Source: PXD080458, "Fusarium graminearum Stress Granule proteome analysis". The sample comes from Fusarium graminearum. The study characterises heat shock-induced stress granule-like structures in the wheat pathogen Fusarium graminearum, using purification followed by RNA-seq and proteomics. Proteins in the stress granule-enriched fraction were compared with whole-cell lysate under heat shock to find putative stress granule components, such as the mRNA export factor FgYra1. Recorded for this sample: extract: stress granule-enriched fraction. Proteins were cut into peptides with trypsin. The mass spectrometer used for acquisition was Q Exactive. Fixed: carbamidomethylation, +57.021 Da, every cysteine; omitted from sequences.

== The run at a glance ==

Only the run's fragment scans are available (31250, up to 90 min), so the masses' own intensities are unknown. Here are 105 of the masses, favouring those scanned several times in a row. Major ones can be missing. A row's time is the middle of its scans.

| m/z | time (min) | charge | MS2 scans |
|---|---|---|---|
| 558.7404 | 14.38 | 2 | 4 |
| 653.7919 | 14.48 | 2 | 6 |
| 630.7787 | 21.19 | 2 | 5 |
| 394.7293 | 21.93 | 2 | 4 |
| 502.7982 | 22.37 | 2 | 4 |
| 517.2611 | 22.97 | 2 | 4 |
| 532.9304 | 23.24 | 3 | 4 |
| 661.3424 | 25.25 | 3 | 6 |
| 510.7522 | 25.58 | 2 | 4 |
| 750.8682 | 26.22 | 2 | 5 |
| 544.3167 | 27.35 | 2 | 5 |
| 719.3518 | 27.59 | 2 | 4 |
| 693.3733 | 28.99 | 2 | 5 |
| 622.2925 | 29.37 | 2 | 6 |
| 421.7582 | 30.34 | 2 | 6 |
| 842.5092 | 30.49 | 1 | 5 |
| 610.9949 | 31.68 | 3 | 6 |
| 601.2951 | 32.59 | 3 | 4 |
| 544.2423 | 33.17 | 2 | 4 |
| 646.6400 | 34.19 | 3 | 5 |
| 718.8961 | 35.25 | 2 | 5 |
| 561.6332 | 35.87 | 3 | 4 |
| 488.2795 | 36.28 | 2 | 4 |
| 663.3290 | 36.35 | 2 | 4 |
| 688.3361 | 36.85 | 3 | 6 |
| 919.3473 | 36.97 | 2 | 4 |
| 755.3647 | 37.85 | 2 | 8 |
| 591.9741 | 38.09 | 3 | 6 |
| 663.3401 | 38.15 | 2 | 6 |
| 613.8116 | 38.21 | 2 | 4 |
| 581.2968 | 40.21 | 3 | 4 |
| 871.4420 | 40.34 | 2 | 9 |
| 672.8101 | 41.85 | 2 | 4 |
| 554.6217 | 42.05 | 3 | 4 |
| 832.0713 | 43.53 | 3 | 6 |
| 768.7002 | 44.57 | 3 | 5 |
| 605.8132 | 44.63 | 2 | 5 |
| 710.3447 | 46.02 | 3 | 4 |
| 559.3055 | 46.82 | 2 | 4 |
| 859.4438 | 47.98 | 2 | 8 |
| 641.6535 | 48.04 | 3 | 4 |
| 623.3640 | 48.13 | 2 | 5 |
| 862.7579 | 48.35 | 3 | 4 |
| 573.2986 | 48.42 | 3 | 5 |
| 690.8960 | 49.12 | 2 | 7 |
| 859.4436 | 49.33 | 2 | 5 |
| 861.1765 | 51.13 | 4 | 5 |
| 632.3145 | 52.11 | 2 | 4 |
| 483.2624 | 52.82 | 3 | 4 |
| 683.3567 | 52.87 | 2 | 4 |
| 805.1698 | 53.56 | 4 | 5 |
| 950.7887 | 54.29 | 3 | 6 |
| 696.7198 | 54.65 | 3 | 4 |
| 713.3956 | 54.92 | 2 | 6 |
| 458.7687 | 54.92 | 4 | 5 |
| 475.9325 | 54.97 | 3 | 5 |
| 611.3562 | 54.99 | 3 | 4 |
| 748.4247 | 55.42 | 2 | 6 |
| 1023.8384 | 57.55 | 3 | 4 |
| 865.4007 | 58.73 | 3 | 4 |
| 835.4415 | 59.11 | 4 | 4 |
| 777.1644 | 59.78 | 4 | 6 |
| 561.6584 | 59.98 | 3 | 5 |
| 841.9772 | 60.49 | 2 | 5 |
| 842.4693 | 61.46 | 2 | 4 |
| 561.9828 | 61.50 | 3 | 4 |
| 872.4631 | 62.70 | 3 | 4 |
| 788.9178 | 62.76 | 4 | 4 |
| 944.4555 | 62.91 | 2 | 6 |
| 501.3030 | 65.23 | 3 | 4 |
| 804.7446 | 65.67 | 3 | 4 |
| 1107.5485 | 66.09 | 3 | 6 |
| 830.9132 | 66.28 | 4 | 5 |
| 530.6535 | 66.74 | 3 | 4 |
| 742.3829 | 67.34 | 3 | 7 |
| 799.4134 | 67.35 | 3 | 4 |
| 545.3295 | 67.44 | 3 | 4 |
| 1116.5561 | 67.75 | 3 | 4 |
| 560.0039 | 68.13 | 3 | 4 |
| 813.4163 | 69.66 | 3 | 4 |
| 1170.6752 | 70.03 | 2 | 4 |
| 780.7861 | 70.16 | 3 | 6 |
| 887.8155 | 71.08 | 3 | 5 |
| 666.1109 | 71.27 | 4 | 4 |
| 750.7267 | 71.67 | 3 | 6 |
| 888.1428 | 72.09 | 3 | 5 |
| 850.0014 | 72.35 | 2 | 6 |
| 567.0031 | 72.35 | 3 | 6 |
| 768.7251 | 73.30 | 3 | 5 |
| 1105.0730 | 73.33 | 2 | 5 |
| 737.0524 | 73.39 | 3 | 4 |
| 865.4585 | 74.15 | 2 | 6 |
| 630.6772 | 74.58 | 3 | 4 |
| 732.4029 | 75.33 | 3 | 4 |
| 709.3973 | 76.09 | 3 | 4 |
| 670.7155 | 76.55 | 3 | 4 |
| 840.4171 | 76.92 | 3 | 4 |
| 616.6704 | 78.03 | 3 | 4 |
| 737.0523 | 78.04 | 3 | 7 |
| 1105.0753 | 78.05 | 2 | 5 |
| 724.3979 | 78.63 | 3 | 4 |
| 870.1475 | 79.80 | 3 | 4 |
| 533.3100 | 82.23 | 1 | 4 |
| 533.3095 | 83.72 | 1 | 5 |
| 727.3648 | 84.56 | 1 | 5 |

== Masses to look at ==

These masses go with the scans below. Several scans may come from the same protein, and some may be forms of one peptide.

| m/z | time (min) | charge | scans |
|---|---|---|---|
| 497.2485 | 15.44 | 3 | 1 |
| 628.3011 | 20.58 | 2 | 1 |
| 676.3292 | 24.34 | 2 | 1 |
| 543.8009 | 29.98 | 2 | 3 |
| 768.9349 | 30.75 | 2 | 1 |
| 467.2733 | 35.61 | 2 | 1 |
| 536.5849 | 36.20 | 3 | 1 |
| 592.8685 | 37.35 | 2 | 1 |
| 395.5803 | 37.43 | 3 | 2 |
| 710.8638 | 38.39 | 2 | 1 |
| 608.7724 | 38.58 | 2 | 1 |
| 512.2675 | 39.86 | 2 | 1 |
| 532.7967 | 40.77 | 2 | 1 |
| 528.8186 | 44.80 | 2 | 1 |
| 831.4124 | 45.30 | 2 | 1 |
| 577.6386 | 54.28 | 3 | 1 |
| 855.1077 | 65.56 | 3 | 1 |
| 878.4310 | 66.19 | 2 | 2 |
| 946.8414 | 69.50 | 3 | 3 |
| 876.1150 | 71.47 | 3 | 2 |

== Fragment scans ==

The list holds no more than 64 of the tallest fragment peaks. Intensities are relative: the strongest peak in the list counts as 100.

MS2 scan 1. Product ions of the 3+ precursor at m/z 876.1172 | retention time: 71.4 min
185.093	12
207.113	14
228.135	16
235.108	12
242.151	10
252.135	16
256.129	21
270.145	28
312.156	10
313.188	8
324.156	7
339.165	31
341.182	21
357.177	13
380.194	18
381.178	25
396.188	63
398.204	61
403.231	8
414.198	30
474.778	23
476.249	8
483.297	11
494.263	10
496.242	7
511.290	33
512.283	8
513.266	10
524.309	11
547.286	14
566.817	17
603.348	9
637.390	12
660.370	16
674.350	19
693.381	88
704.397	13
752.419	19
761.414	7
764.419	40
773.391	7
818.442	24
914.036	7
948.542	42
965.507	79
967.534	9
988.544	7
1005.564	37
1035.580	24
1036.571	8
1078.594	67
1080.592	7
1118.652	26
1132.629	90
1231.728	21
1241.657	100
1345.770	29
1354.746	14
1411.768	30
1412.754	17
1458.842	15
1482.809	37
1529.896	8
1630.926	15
Sequences that fit:
  SFIQALTTTESEWPSPVDLYTLK (99%)
Protein: N-acetylglucosaminylphosphatidylinositol deacetylase (FUG_LOCUS133149, A0A4U9F868, Gibberella zeae)
Annotation: {"a2": 207.113, "b2": 235.108, "internal-PVD": 312.156, "internal-IQA": 313.188, "y8^2": 474.778, "b4": 476.249, "internal-PSPVD": 496.242, "y4": 524.309, "b5": 547.286, "y10^2": 566.817, "y5": 637.390, "b6": 660.370, "y6": 752.419, "b7": 761.414, "y8": 948.542, "y9": 1035.580, "y10": 1132.629}

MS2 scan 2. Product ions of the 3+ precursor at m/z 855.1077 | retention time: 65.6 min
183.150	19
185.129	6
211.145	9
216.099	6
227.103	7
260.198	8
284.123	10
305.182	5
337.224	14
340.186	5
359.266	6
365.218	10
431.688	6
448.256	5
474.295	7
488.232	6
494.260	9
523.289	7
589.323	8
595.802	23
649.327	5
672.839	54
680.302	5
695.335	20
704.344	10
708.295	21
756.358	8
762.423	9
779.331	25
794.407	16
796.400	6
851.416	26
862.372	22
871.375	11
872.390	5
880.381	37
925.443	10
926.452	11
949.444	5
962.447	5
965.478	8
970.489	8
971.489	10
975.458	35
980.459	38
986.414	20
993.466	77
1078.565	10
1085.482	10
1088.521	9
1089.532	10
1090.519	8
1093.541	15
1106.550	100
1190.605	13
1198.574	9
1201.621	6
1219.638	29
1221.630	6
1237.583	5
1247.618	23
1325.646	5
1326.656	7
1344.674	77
Sequences that fit:
  [Acetyl]-SSQPEHATLLIPGPIEFDDDVLK (90%)
Protein: alanine--glyoxylate transaminase (FUG_LOCUS562341, A0A4E9EM78, Gibberella zeae)
Annotation: {"internal-IP-CO": 183.150, "internal-IP": 211.145, "internal-SQ": 216.099, "internal-PE": 227.103, "y2": 260.198, "internal-PIE": 340.186, "y3": 359.266, "internal-IPGP": 365.218, "b8-H2O^2": 431.688, "y4": 474.295, "b9-H2O^2": 488.232, "internal-PGPIE": 494.260, "y5": 589.323, "y10^2": 595.802, "internal-PEHATL": 649.327, "y12^2": 672.839, "a6": 680.302, "y6": 704.344, "b6": 708.295, "b7": 779.331, "y7": 851.416, "b8-H2O": 862.372, "b8": 880.381, "y8-H2O": 962.447, "b9-H2O": 975.458, "y8": 980.459, "b9": 993.466, "b10-NH3": 1089.532, "y9": 1093.541, "b10": 1106.550, "y10": 1190.605, "b11-H2O": 1201.621, "b11": 1219.638, "y11": 1247.618, "y12-H2O": 1326.656, "y12": 1344.674}
Likely also present: AILSGEGDNLPEGAFYMVGDFASAK (3+, m/z 853.74): b2 185.129, y3 305.182, y5 523.289, y7 695.335, y8 794.407, y9 925.443, b10 970.489

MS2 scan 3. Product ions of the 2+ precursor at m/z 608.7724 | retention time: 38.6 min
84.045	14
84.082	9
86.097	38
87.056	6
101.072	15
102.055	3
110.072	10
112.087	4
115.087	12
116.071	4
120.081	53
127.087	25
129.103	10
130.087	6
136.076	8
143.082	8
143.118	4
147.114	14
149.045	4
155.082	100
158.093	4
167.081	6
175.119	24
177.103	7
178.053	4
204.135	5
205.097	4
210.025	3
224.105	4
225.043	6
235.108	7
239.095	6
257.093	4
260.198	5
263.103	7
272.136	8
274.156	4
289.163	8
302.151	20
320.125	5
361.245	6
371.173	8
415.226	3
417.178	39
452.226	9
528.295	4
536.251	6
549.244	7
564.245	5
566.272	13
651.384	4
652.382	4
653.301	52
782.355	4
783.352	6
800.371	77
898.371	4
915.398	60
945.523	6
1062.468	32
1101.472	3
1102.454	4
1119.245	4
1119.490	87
Sequences that fit:
  PGFDFSNYNR (99%)
Protein: proteasome endopeptidase complex (FUG_LOCUS431735, A0A2H3FE34, Gibberella zeae)
Annotation: {"immonium N": 87.056, "immonium R-NH3": 112.087, "immonium F": 120.081, "a2": 127.087, "immonium Y": 136.076, "b2": 155.082, "y1-NH3": 158.093, "y1": 175.119, "internal-GF-CO": 177.103, "internal-GF": 205.097, "internal-FS": 235.108, "internal-FD": 263.103, "y2-NH3": 272.136, "a3": 274.156, "y2": 289.163, "b3": 302.151, "internal-GFD": 320.125, "b4": 417.178, "y3": 452.226, "a5": 536.251, "y4-NH3": 549.244, "b5": 564.245, "y4": 566.272, "y5": 653.301, "y6-H2O": 782.355, "y6-NH3": 783.352, "y6": 800.371, "y7-NH3": 898.371, "y7": 915.398, "y8": 1062.468, "y9-H2O": 1101.472, "y9-NH3": 1102.454, "y9": 1119.490}

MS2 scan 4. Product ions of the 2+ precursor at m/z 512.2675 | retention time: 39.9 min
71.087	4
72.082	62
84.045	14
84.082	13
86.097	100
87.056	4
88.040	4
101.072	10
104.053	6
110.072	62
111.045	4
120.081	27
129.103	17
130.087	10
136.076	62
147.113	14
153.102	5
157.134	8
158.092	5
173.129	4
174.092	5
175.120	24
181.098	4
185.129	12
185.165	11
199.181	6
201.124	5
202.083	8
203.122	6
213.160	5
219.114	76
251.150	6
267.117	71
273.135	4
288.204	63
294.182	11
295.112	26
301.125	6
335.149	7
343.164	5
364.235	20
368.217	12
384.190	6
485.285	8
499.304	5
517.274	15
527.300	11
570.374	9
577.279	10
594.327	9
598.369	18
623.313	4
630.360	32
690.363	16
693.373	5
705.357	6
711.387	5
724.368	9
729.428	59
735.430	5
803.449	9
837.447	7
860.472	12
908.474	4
Sequences that fit:
  YMVINDLR (99%)
Protein: N-acetylglucosaminylphosphatidylinositol deacetylase (FUG_LOCUS133149, A0A4U9F868, Gibberella zeae)
Annotation: {"immonium V": 72.082, "immonium L/I": 86.097, "immonium N": 87.056, "immonium D": 88.040, "immonium M": 104.053, "immonium Y": 136.076, "y1-NH3": 158.092, "y1": 175.120, "internal-VI-CO": 185.165, "internal-VI": 213.160, "a2": 267.117, "y2": 288.204, "b2": 295.112, "internal-IND": 343.164, "y4": 517.274, "y5": 630.360, "y6": 729.428, "y7": 860.472}

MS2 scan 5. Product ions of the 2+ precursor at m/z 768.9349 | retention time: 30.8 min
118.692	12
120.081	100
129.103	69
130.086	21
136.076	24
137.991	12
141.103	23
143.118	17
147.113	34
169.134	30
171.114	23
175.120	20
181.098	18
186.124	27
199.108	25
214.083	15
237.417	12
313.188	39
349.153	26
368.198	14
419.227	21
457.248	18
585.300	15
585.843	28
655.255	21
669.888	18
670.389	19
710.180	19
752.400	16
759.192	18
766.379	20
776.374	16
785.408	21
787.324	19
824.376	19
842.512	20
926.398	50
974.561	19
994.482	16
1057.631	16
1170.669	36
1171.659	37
Sequences that fit: unknown

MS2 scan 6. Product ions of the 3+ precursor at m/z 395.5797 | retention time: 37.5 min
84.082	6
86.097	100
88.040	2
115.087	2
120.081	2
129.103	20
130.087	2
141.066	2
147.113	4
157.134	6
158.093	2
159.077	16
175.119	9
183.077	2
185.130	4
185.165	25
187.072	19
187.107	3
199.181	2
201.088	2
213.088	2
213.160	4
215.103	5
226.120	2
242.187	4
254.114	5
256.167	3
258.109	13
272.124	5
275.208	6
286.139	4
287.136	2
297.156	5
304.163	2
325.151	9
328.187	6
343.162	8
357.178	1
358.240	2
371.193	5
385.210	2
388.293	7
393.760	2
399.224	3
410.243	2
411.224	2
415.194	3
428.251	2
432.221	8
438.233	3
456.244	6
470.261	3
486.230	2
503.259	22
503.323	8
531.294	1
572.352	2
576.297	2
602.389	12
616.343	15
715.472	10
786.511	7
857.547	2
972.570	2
Sequences that fit:
  LVDAALVDLKK (99%)
Protein: Malate dehydrogenase (FUG_LOCUS477691, A0A2H3HBP4, Gibberella zeae)
Annotation: {"immonium K-NH3": 84.082, "immonium L/I": 86.097, "immonium D": 88.040, "y1-H2O": 129.103, "y1-NH3": 130.087, "y1": 147.113, "internal-AL-CO": 157.134, "internal-DA-CO": 159.077, "internal-AL": 185.130, "a2": 185.165, "internal-DA": 187.072, "internal-VD-CO": 187.107, "b2": 213.160, "internal-VD": 215.103, "internal-LK": 242.187, "internal-AAL": 256.167, "internal-DAA": 258.109, "y2": 275.208, "internal-VDA": 286.139, "b3": 328.187, "internal-VDAA": 357.178, "y6^2": 358.240, "internal-DAAL": 371.193, "y3": 388.293, "y7^2": 393.760, "b4": 399.224, "b5": 470.261, "y4": 503.323, "y5": 602.389, "y6": 715.472, "y7": 786.511, "y8": 857.547, "y9": 972.570}
Likely also present: EAAAIILAQER (3+, m/z 395.56): y1 175.119, b2 201.088, b3 272.124, y2 304.163, b4 343.162, y3 432.221, b5 456.244, y4 503.259, y5 616.343

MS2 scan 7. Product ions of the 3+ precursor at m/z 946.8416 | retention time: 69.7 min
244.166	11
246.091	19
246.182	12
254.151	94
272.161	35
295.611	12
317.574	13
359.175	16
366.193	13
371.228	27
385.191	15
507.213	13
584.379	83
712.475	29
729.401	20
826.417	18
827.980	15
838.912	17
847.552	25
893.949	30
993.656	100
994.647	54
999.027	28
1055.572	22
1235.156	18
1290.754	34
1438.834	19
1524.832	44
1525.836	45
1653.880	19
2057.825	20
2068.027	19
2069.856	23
Sequences that fit: no confident match

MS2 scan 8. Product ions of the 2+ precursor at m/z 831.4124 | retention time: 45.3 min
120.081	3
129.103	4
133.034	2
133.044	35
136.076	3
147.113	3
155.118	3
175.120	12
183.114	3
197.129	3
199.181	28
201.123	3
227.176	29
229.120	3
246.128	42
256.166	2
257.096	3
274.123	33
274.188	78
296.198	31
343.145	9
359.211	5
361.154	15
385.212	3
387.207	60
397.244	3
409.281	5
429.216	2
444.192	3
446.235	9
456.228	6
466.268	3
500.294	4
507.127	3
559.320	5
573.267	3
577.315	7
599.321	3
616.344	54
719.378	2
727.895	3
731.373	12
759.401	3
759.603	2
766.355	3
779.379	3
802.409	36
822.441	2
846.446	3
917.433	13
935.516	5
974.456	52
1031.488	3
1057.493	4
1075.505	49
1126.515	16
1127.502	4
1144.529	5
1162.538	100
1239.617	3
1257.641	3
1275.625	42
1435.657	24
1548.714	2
Sequences that fit:
  ILCLSTGDADGLGDVR (99%)
Protein: N-acetylglucosaminylphosphatidylinositol deacetylase (FUG_LOCUS133149, A0A4U9F868, Gibberella zeae)
Annotation: {"immonium C(cam)": 133.044, "y1": 175.120, "internal-LS-H2O": 183.114, "a2": 199.181, "internal-LS": 201.123, "b2": 227.176, "internal-LC-CO": 246.128, "internal-LC": 274.123, "y2": 274.188, "internal-CLS-H2O": 343.145, "a3": 359.211, "internal-CLS": 361.154, "internal-LGDV": 385.212, "b3": 387.207, "y4": 446.235, "b4": 500.294, "y5": 559.320, "y6-NH3": 599.321, "y6": 616.344, "y7": 731.373, "y15-NH3^2": 766.355, "y8": 802.409, "y9": 917.433, "y10": 974.456, "y11-H2O": 1057.493, "y11": 1075.505, "y12-H2O": 1144.529, "y12": 1162.538, "y13": 1275.625, "y14": 1435.657}

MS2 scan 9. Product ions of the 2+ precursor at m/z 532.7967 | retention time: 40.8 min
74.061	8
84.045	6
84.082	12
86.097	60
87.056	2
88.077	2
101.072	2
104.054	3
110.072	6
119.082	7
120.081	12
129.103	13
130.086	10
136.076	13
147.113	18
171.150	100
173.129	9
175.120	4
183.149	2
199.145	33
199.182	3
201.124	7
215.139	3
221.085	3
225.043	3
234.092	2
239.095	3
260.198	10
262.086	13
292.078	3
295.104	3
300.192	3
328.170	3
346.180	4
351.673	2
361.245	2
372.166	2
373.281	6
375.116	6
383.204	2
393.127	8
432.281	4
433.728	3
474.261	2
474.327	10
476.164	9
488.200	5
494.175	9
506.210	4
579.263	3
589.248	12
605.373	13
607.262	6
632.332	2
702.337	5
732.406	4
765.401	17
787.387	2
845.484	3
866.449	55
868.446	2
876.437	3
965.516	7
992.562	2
Sequences that fit:
  VVTCMTLLK (99%)
Protein: proteasome endopeptidase complex (FUG_LOCUS431735, A0A2H3FE34, Gibberella zeae)
Annotation: {"immonium T": 74.061, "immonium K-NH3": 84.082, "immonium L/I": 86.097, "immonium M": 104.054, "y1-H2O": 129.103, "y1-NH3": 130.086, "y1": 147.113, "a2": 171.150, "b2": 199.145, "internal-TL": 215.139, "internal-TC-CO": 234.092, "y2": 260.198, "internal-TC": 262.086, "internal-CM": 292.078, "b3": 300.192, "internal-MTL-H2O": 328.170, "internal-MTL": 346.180, "y3": 373.281, "internal-TCM-H2O": 375.116, "y6^2": 383.204, "internal-TCM": 393.127, "y7^2": 433.728, "y8-H2O^2": 474.261, "y4": 474.327, "internal-TCMT": 494.175, "internal-CMTL": 506.210, "y5": 605.373, "y6": 765.401, "b7-H2O": 787.387, "y7": 866.449, "y8": 965.516}
Likely also present: LSGGTANFIYHATLK (3+, m/z 531.62): b2 201.124, y3 361.245, y4 432.281, y6 732.406, y7 845.484, y8 992.562

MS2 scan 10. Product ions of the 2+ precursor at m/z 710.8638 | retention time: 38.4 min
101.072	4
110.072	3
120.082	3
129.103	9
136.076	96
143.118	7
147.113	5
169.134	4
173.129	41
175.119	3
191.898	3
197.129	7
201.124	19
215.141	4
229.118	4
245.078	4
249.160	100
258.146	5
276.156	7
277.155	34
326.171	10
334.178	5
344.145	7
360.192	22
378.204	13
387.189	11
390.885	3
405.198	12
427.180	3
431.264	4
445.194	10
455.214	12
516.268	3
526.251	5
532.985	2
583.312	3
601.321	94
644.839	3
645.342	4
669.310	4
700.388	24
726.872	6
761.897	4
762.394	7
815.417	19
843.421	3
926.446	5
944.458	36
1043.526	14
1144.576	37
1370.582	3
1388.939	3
Sequences that fit:
  YITVEDVPVEEK (99%)
Protein: proteasome endopeptidase complex (FUG_LOCUS431735, A0A2H3FE34, Gibberella zeae)
Annotation: {"y1-H2O": 129.103, "immonium Y": 136.076, "y1": 147.113, "internal-VP-CO": 169.134, "internal-TV-CO": 173.129, "internal-VP": 197.129, "internal-TV": 201.124, "internal-IT": 215.141, "internal-VE": 229.118, "internal-ED": 245.078, "a2": 249.160, "y2-H2O": 258.146, "y2": 276.156, "b2": 277.155, "internal-PVE": 326.171, "internal-VED": 344.145, "b3-H2O": 360.192, "b3": 378.204, "y3-H2O": 387.189, "y3": 405.198, "internal-TVED": 445.194, "internal-PVEE": 455.214, "y5-H2O": 583.312, "y5": 601.321, "y6": 700.388, "y7": 815.417, "y8-H2O": 926.446, "y8": 944.458, "y9": 1043.526, "y10": 1144.576}

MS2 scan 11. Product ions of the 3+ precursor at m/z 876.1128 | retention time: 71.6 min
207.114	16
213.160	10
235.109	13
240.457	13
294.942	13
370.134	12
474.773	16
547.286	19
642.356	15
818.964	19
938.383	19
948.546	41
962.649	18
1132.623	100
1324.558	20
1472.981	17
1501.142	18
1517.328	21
Same precursor as scan 1 and at about the same time. The peaks in common include scan 1's b2, b5, y8, y8^2 and y10.
Sequences that fit:
  SFIQALTTTESEWPSPVDLYTLK (60%)
Protein: N-acetylglucosaminylphosphatidylinositol deacetylase (FUG_LOCUS133149, A0A4U9F868, Gibberella zeae), if the peptide is right
Annotation: {"a2": 207.114, "b2": 235.109, "y8^2": 474.773, "b5": 547.286, "b6-H2O": 642.356, "y8": 948.546, "y10": 1132.623}

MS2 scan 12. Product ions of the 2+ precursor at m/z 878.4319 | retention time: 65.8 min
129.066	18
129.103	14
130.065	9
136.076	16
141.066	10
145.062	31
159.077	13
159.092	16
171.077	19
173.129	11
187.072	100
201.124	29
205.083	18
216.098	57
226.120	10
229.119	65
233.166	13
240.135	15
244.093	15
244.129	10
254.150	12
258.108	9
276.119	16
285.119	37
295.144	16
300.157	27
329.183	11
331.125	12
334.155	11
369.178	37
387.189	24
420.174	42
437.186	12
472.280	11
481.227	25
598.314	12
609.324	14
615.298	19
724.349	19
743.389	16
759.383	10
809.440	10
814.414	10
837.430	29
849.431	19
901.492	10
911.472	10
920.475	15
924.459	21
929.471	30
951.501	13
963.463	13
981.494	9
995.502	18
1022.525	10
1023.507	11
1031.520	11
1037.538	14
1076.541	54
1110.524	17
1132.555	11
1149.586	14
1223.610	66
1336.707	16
Sequences that fit: not identified

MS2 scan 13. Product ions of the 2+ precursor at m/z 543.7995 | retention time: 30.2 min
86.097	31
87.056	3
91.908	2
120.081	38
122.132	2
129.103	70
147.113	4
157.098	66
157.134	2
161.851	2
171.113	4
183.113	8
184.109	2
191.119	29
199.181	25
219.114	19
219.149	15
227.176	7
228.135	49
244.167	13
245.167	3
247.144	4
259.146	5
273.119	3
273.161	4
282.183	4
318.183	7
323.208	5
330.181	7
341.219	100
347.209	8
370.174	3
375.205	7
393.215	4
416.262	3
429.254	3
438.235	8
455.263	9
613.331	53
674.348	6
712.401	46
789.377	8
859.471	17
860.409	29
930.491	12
Sequences that fit:
  GVAFVASNPPK (99%)
Protein: Malate dehydrogenase (FUG_LOCUS477691, A0A2H3HBP4, Gibberella zeae)
Annotation: {"immonium N": 87.056, "immonium F": 120.081, "a2": 129.103, "y1": 147.113, "b2": 157.098, "internal-VA": 171.113, "internal-AF-CO": 191.119, "internal-AF": 219.114, "internal-FV-CO": 219.149, "b3": 228.135, "y2": 244.167, "internal-FV": 247.144, "internal-ASN": 273.119, "internal-VAF": 318.183, "y3-H2O": 323.208, "y3": 341.219, "a4": 347.209, "internal-ASNP": 370.174, "b4": 375.205, "y4-NH3": 438.235, "y4": 455.263, "y6": 613.331, "y7": 712.401, "y8": 859.471}

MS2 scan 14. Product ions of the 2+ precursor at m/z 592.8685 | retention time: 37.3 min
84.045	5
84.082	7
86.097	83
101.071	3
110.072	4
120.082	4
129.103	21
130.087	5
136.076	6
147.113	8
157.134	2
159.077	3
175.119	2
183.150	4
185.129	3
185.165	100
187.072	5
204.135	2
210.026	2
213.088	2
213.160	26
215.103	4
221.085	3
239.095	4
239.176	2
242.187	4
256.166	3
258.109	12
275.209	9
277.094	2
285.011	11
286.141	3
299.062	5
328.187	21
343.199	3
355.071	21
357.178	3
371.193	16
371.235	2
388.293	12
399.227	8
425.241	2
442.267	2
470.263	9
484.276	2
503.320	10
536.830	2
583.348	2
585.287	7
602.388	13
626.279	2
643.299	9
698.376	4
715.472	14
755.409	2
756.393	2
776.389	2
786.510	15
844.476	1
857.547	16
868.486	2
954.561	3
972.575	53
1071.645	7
The same neutral mass as scan 6, at another charge and at about the same time. Shared peaks include that scan's y2, y3, y4, y5, y6, y7, y8 and y9.
Sequences that fit:
  LVDAALVDLKK (99%)
Protein: Malate dehydrogenase (FUG_LOCUS477691, A0A2H3HBP4, Gibberella zeae)
Annotation: {"immonium K-NH3": 84.082, "immonium L/I": 86.097, "y1-H2O": 129.103, "y1-NH3": 130.087, "y1": 147.113, "internal-AL-CO": 157.134, "internal-DA-CO": 159.077, "internal-AL": 185.129, "a2": 185.165, "internal-DA": 187.072, "b2": 213.160, "internal-VD": 215.103, "internal-LK": 242.187, "internal-AAL": 256.166, "internal-DAA": 258.109, "y2": 275.209, "internal-VDA": 286.141, "b3": 328.187, "internal-VDAA": 357.178, "internal-DAAL": 371.193, "y3": 388.293, "b4": 399.227, "a5": 442.267, "b5": 470.263, "y4": 503.320, "b6": 583.348, "y5": 602.388, "y6": 715.472, "y7": 786.510, "y8": 857.547, "y9-H2O": 954.561, "y9": 972.575, "y10": 1071.645}

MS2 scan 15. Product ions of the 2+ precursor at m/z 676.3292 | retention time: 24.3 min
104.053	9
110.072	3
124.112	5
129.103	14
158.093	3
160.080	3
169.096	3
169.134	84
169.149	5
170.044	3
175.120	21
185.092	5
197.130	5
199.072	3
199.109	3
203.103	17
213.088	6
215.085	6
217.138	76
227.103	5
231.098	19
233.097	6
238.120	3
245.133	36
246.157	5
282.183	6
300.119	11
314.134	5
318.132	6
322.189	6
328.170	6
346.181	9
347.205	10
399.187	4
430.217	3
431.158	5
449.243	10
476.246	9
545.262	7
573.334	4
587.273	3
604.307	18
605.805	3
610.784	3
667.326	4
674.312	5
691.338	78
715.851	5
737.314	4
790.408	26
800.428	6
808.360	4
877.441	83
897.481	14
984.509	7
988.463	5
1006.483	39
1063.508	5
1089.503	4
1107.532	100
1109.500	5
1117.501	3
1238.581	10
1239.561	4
Sequences that fit:
  LMTESVSQETAR (99%)
Protein: alanine--glyoxylate transaminase (FUG_LOCUS562341, A0A4E9EM78, Gibberella zeae)
Annotation: {"immonium M": 104.053, "y1-NH3": 158.093, "y1": 175.120, "internal-TE-CO": 203.103, "internal-TE-H2O": 213.088, "internal-MT-H2O": 215.085, "a2": 217.138, "internal-TE": 231.098, "internal-MT": 233.097, "b2": 245.133, "y2": 246.157, "internal-TES-H2O": 300.119, "internal-TES": 318.132, "b3-H2O": 328.170, "b3": 346.181, "y3": 347.205, "y8-H2O^2": 430.217, "y4": 476.246, "y10-H2O^2": 545.262, "y5": 604.307, "y11-H2O^2": 610.784, "precursor-H2O^2": 667.326, "y6-NH3": 674.312, "y6": 691.338, "y7": 790.408, "y8": 877.441, "y9": 1006.483, "y10": 1107.532, "y11": 1238.581}

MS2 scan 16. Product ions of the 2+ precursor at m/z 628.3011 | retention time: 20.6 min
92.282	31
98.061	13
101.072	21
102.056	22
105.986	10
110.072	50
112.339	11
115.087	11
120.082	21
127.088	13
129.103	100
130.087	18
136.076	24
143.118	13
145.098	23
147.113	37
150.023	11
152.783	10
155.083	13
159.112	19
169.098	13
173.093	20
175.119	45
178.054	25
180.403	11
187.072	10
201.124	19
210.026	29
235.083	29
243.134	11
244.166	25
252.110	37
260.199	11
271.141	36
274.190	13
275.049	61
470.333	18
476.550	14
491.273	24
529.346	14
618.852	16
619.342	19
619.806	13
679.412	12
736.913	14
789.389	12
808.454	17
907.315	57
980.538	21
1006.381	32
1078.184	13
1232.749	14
Sequences that fit: no confident match

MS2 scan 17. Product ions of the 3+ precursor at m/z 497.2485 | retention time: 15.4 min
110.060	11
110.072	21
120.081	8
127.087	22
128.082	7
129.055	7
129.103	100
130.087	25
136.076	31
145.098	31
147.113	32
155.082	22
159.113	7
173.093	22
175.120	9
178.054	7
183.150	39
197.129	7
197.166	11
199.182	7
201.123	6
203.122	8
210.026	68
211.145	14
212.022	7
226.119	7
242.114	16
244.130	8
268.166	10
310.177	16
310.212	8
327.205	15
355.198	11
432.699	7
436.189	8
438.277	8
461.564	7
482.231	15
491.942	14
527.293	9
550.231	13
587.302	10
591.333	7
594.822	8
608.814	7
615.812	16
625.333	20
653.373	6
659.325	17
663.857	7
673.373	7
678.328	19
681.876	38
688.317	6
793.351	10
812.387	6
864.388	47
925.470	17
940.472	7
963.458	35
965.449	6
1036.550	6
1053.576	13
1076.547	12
Sequences that fit:
  ATSGPIVADKNCEK (99%)
Protein: proteasome endopeptidase complex (FUG_LOCUS431735, A0A2H3FE34, Gibberella zeae)
Annotation: {"y1-H2O": 129.103, "y1-NH3": 130.087, "a2": 145.098, "y1": 147.113, "b2-H2O": 155.082, "b2": 173.093, "b3-H2O": 242.114, "internal-GPI": 268.166, "internal-PIV": 310.212, "internal-SGPI": 355.198, "y7^2": 432.699, "y3": 436.189, "y8^2": 482.231, "b6": 527.293, "y4": 550.231, "y10^2": 587.302, "y11^2": 615.812, "y12^2": 659.325, "y5": 678.328, "y6": 793.351, "y7": 864.388, "y8": 963.458, "b11-H2O": 1036.550, "y9": 1076.547}

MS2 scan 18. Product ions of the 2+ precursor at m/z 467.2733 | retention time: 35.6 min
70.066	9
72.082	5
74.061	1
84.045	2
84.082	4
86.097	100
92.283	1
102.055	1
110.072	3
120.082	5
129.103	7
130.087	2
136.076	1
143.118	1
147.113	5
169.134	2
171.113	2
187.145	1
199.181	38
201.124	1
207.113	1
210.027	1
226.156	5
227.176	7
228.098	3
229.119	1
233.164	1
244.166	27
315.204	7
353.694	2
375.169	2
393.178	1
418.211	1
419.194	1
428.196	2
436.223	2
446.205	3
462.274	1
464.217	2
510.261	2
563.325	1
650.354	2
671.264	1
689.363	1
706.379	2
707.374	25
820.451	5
Sequences that fit:
  LLGSTFAPK (99%)
Protein: N-acetylglucosaminylphosphatidylinositol deacetylase (FUG_LOCUS133149, A0A4U9F868, Gibberella zeae)
Annotation: {"immonium P": 70.066, "immonium T": 74.061, "immonium K-NH3": 84.082, "immonium L/I": 86.097, "immonium F": 120.082, "y1-H2O": 129.103, "y1-NH3": 130.087, "internal-LG-CO": 143.118, "y1": 147.113, "internal-LG": 171.113, "a2": 199.181, "y2-H2O": 226.156, "b2": 227.176, "y2": 244.166, "y3": 315.204, "internal-GSTF": 393.178, "y4": 462.274, "y5": 563.325, "y6": 650.354, "y7-H2O": 689.363, "y7": 707.374}

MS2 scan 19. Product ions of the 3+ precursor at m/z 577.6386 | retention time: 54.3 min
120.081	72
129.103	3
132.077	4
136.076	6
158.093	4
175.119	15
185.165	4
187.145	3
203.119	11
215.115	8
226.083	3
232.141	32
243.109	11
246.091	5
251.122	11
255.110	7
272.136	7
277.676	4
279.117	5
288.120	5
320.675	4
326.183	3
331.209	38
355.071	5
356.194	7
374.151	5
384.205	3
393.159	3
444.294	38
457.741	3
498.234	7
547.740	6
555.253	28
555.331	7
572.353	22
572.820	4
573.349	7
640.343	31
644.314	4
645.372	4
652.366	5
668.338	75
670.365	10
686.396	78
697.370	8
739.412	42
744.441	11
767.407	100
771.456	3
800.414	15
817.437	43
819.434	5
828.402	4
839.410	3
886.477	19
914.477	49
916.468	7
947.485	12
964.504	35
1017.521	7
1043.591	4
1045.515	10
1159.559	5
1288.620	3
Sequences that fit:
  DRPEGLVFMNQLVGR (99%)
Protein: N-acetylglucosaminylphosphatidylinositol deacetylase (FUG_LOCUS133149, A0A4U9F868, Gibberella zeae)
Annotation: {"immonium F": 120.081, "y1-NH3": 158.093, "y1": 175.119, "y2-NH3": 215.115, "y2": 232.141, "internal-NQ": 243.109, "internal-MN": 246.091, "internal-FM-CO": 251.122, "b2-NH3": 255.110, "b2": 272.136, "internal-FM": 279.117, "y3": 331.209, "internal-NQL": 356.194, "internal-MNQ": 374.151, "b7^2": 384.205, "internal-FMN": 393.159, "y4": 444.294, "b8^2": 457.741, "b4": 498.234, "b5": 555.253, "y5-NH3": 555.331, "y5": 572.353, "a6": 640.343, "b11^2": 644.314, "b6": 668.338, "y6": 686.396, "a7": 739.412, "b7": 767.407, "y7-NH3": 800.414, "y7": 817.437, "a8": 886.477, "b8": 914.477, "y8-NH3": 947.485, "y8": 964.504, "a9": 1017.521, "b9": 1045.515, "b10": 1159.559}

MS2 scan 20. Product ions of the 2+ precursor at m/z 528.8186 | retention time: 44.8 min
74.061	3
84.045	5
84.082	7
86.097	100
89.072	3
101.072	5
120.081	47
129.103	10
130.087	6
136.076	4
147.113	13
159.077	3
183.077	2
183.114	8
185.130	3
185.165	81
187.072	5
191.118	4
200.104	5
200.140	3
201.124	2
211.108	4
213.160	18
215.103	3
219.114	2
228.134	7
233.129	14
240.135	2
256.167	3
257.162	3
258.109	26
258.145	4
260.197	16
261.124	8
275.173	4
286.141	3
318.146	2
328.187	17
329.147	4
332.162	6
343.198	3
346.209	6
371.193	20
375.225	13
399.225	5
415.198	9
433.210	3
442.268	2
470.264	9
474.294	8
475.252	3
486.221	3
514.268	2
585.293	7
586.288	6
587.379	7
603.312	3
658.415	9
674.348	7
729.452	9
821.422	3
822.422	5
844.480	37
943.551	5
Compared with scan 6, this peptide measures about 128.09 Da lighter. The peaks in common include scan 6's b2, b3, b4, b5 and y1. Shifted by that mass: that scan's y3 to 260.197 (y2 here), y4 to 375.225 (y3 here), y5 to 474.294 (y4 here), y6 to 587.379 (y5 here), y7 to 658.415 (y6 here).
Sequences that fit:
  LVDAALVDLK (99%)
Protein: Malate dehydrogenase (FUG_LOCUS477691, A0A2H3HBP4, Gibberella zeae)
Annotation: {"immonium K-NH3": 84.082, "immonium L/I": 86.097, "y1-H2O": 129.103, "y1-NH3": 130.087, "y1": 147.113, "internal-DA-CO": 159.077, "internal-AL": 185.130, "a2": 185.165, "internal-DA": 187.072, "b2": 213.160, "internal-VD": 215.103, "internal-AAL": 256.167, "internal-DAA": 258.109, "y2": 260.197, "internal-VDA": 286.141, "b3": 328.187, "internal-DAAL": 371.193, "y3": 375.225, "b4": 399.225, "a5": 442.268, "b5": 470.264, "y4": 474.294, "y5": 587.379, "y6": 658.415, "y7": 729.452, "y8": 844.480, "y9": 943.551}
Likely also present: LNPYATVFAQEAQK (3+, m/z 527.28): b2 228.134, y2 275.173, y3 346.209, y4 475.252, y5 603.312, y6 674.348, y7 821.422

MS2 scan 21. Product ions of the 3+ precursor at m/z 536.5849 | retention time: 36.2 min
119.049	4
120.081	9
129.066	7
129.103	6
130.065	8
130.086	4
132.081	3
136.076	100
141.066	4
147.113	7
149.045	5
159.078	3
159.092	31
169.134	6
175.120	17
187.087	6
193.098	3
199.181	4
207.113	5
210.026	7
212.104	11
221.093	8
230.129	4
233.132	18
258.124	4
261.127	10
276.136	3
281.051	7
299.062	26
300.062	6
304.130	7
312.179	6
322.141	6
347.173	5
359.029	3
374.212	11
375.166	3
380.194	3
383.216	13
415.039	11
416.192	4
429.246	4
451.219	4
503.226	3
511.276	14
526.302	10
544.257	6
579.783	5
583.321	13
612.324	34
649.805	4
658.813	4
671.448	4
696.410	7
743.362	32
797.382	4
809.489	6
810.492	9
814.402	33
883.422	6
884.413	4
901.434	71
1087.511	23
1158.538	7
Sequences that fit:
  GAYGTAWSAMTQAHR (99%)
Protein: N-acetylglucosaminylphosphatidylinositol deacetylase (FUG_LOCUS133149, A0A4U9F868, Gibberella zeae)
Annotation: {"b2": 129.066, "immonium Y": 136.076, "internal-GT-H2O": 141.066, "internal-GT": 159.078, "immonium W": 159.092, "y1": 175.120, "internal-YG-CO": 193.098, "internal-YG": 221.093, "internal-AW-CO": 230.129, "internal-AW": 258.124, "internal-YGT-H2O": 304.130, "y2": 312.179, "internal-YGT": 322.141, "y3": 383.216, "internal-GTAW": 416.192, "y8^2": 451.219, "b6-H2O": 503.226, "y4": 511.276, "y9^2": 544.257, "y10^2": 579.783, "y5": 612.324, "y12-H2O^2": 649.805, "y12^2": 658.813, "y6": 743.362, "y7-NH3": 797.382, "y7": 814.402, "y8-H2O": 883.422, "y8-NH3": 884.413, "y8": 901.434, "y9": 1087.511}
Likely also present: M[Oxidation]ILIGPPGAGK (2+, m/z 535.31): y1 147.113, b2 261.127, b3 374.212, y5 429.246, y6 526.302, y7 583.321, y8 696.410, y9 809.489

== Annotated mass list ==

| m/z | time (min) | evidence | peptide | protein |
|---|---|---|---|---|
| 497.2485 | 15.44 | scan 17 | ATSGPIVADKNCEK | proteasome endopeptidase complex (A0A2H3FE34) |
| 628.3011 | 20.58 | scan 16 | no label | - |
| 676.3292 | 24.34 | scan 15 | LMTESVSQETAR | alanine--glyoxylate transaminase (A0A4E9EM78) |
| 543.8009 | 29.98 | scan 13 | GVAFVASNPPK | Malate dehydrogenase (A0A2H3HBP4) |
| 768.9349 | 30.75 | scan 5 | no label | - |
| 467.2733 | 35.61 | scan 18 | LLGSTFAPK | N-acetylglucosaminylphosphatidylinositol deacetylase (A0A4U9F868) |
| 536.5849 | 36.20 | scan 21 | GAYGTAWSAMTQAHR | N-acetylglucosaminylphosphatidylinositol deacetylase (A0A4U9F868) |
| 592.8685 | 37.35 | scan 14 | LVDAALVDLKK | Malate dehydrogenase (A0A2H3HBP4) |
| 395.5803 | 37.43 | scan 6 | LVDAALVDLKK | Malate dehydrogenase (A0A2H3HBP4) |
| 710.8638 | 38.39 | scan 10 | YITVEDVPVEEK | proteasome endopeptidase complex (A0A2H3FE34) |
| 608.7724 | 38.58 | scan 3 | PGFDFSNYNR | proteasome endopeptidase complex (A0A2H3FE34) |
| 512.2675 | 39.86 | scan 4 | YMVINDLR | N-acetylglucosaminylphosphatidylinositol deacetylase (A0A4U9F868) |
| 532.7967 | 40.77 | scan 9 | VVTCMTLLK | proteasome endopeptidase complex (A0A2H3FE34) |
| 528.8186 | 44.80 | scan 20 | LVDAALVDLK | Malate dehydrogenase (A0A2H3HBP4) |
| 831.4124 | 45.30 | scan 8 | ILCLSTGDADGLGDVR | N-acetylglucosaminylphosphatidylinositol deacetylase (A0A4U9F868) |
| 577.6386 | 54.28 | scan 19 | DRPEGLVFMNQLVGR | N-acetylglucosaminylphosphatidylinositol deacetylase (A0A4U9F868) |
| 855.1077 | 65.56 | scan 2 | [Acetyl]-SSQPEHATLLIPGPIEFDDDVLK | alanine--glyoxylate transaminase (A0A4E9EM78) |
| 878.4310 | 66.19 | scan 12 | no label | - |
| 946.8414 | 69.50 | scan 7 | no label | - |
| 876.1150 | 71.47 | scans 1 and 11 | SFIQALTTTESEWPSPVDLYTLK | N-acetylglucosaminylphosphatidylinositol deacetylase (A0A4U9F868) |

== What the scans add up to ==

- Scans 1, 4, 8, 18, 19 and 21: 6 peptides of N-acetylglucosaminylphosphatidylinositol deacetylase (FUG_LOCUS133149, A0A4U9F868, Gibberella zeae). These scans cover residues 106-121, 165-173, 214-236, 266-295 and 311-318 of its 325 residues. Scan 11 may belong here too.
- Scans 2 and 15: 2 peptides of alanine--glyoxylate transaminase (FUG_LOCUS562341, A0A4E9EM78, Gibberella zeae). These scans cover residues 270-281 and 486-508 of its 869 residues.
- Scans 3, 9, 10 and 17: 4 peptides of proteasome endopeptidase complex (FUG_LOCUS431735, A0A2H3FE34, Gibberella zeae). These scans cover residues 2-11, 49-62, 105-113 and 254-265 of its 270 residues.
- Scans 6, 13, 14 and 20: 3 peptides of Malate dehydrogenase (FUG_LOCUS477691, A0A2H3HBP4, Gibberella zeae). These scans cover residues 311-321 and 326-336 of its 336 residues.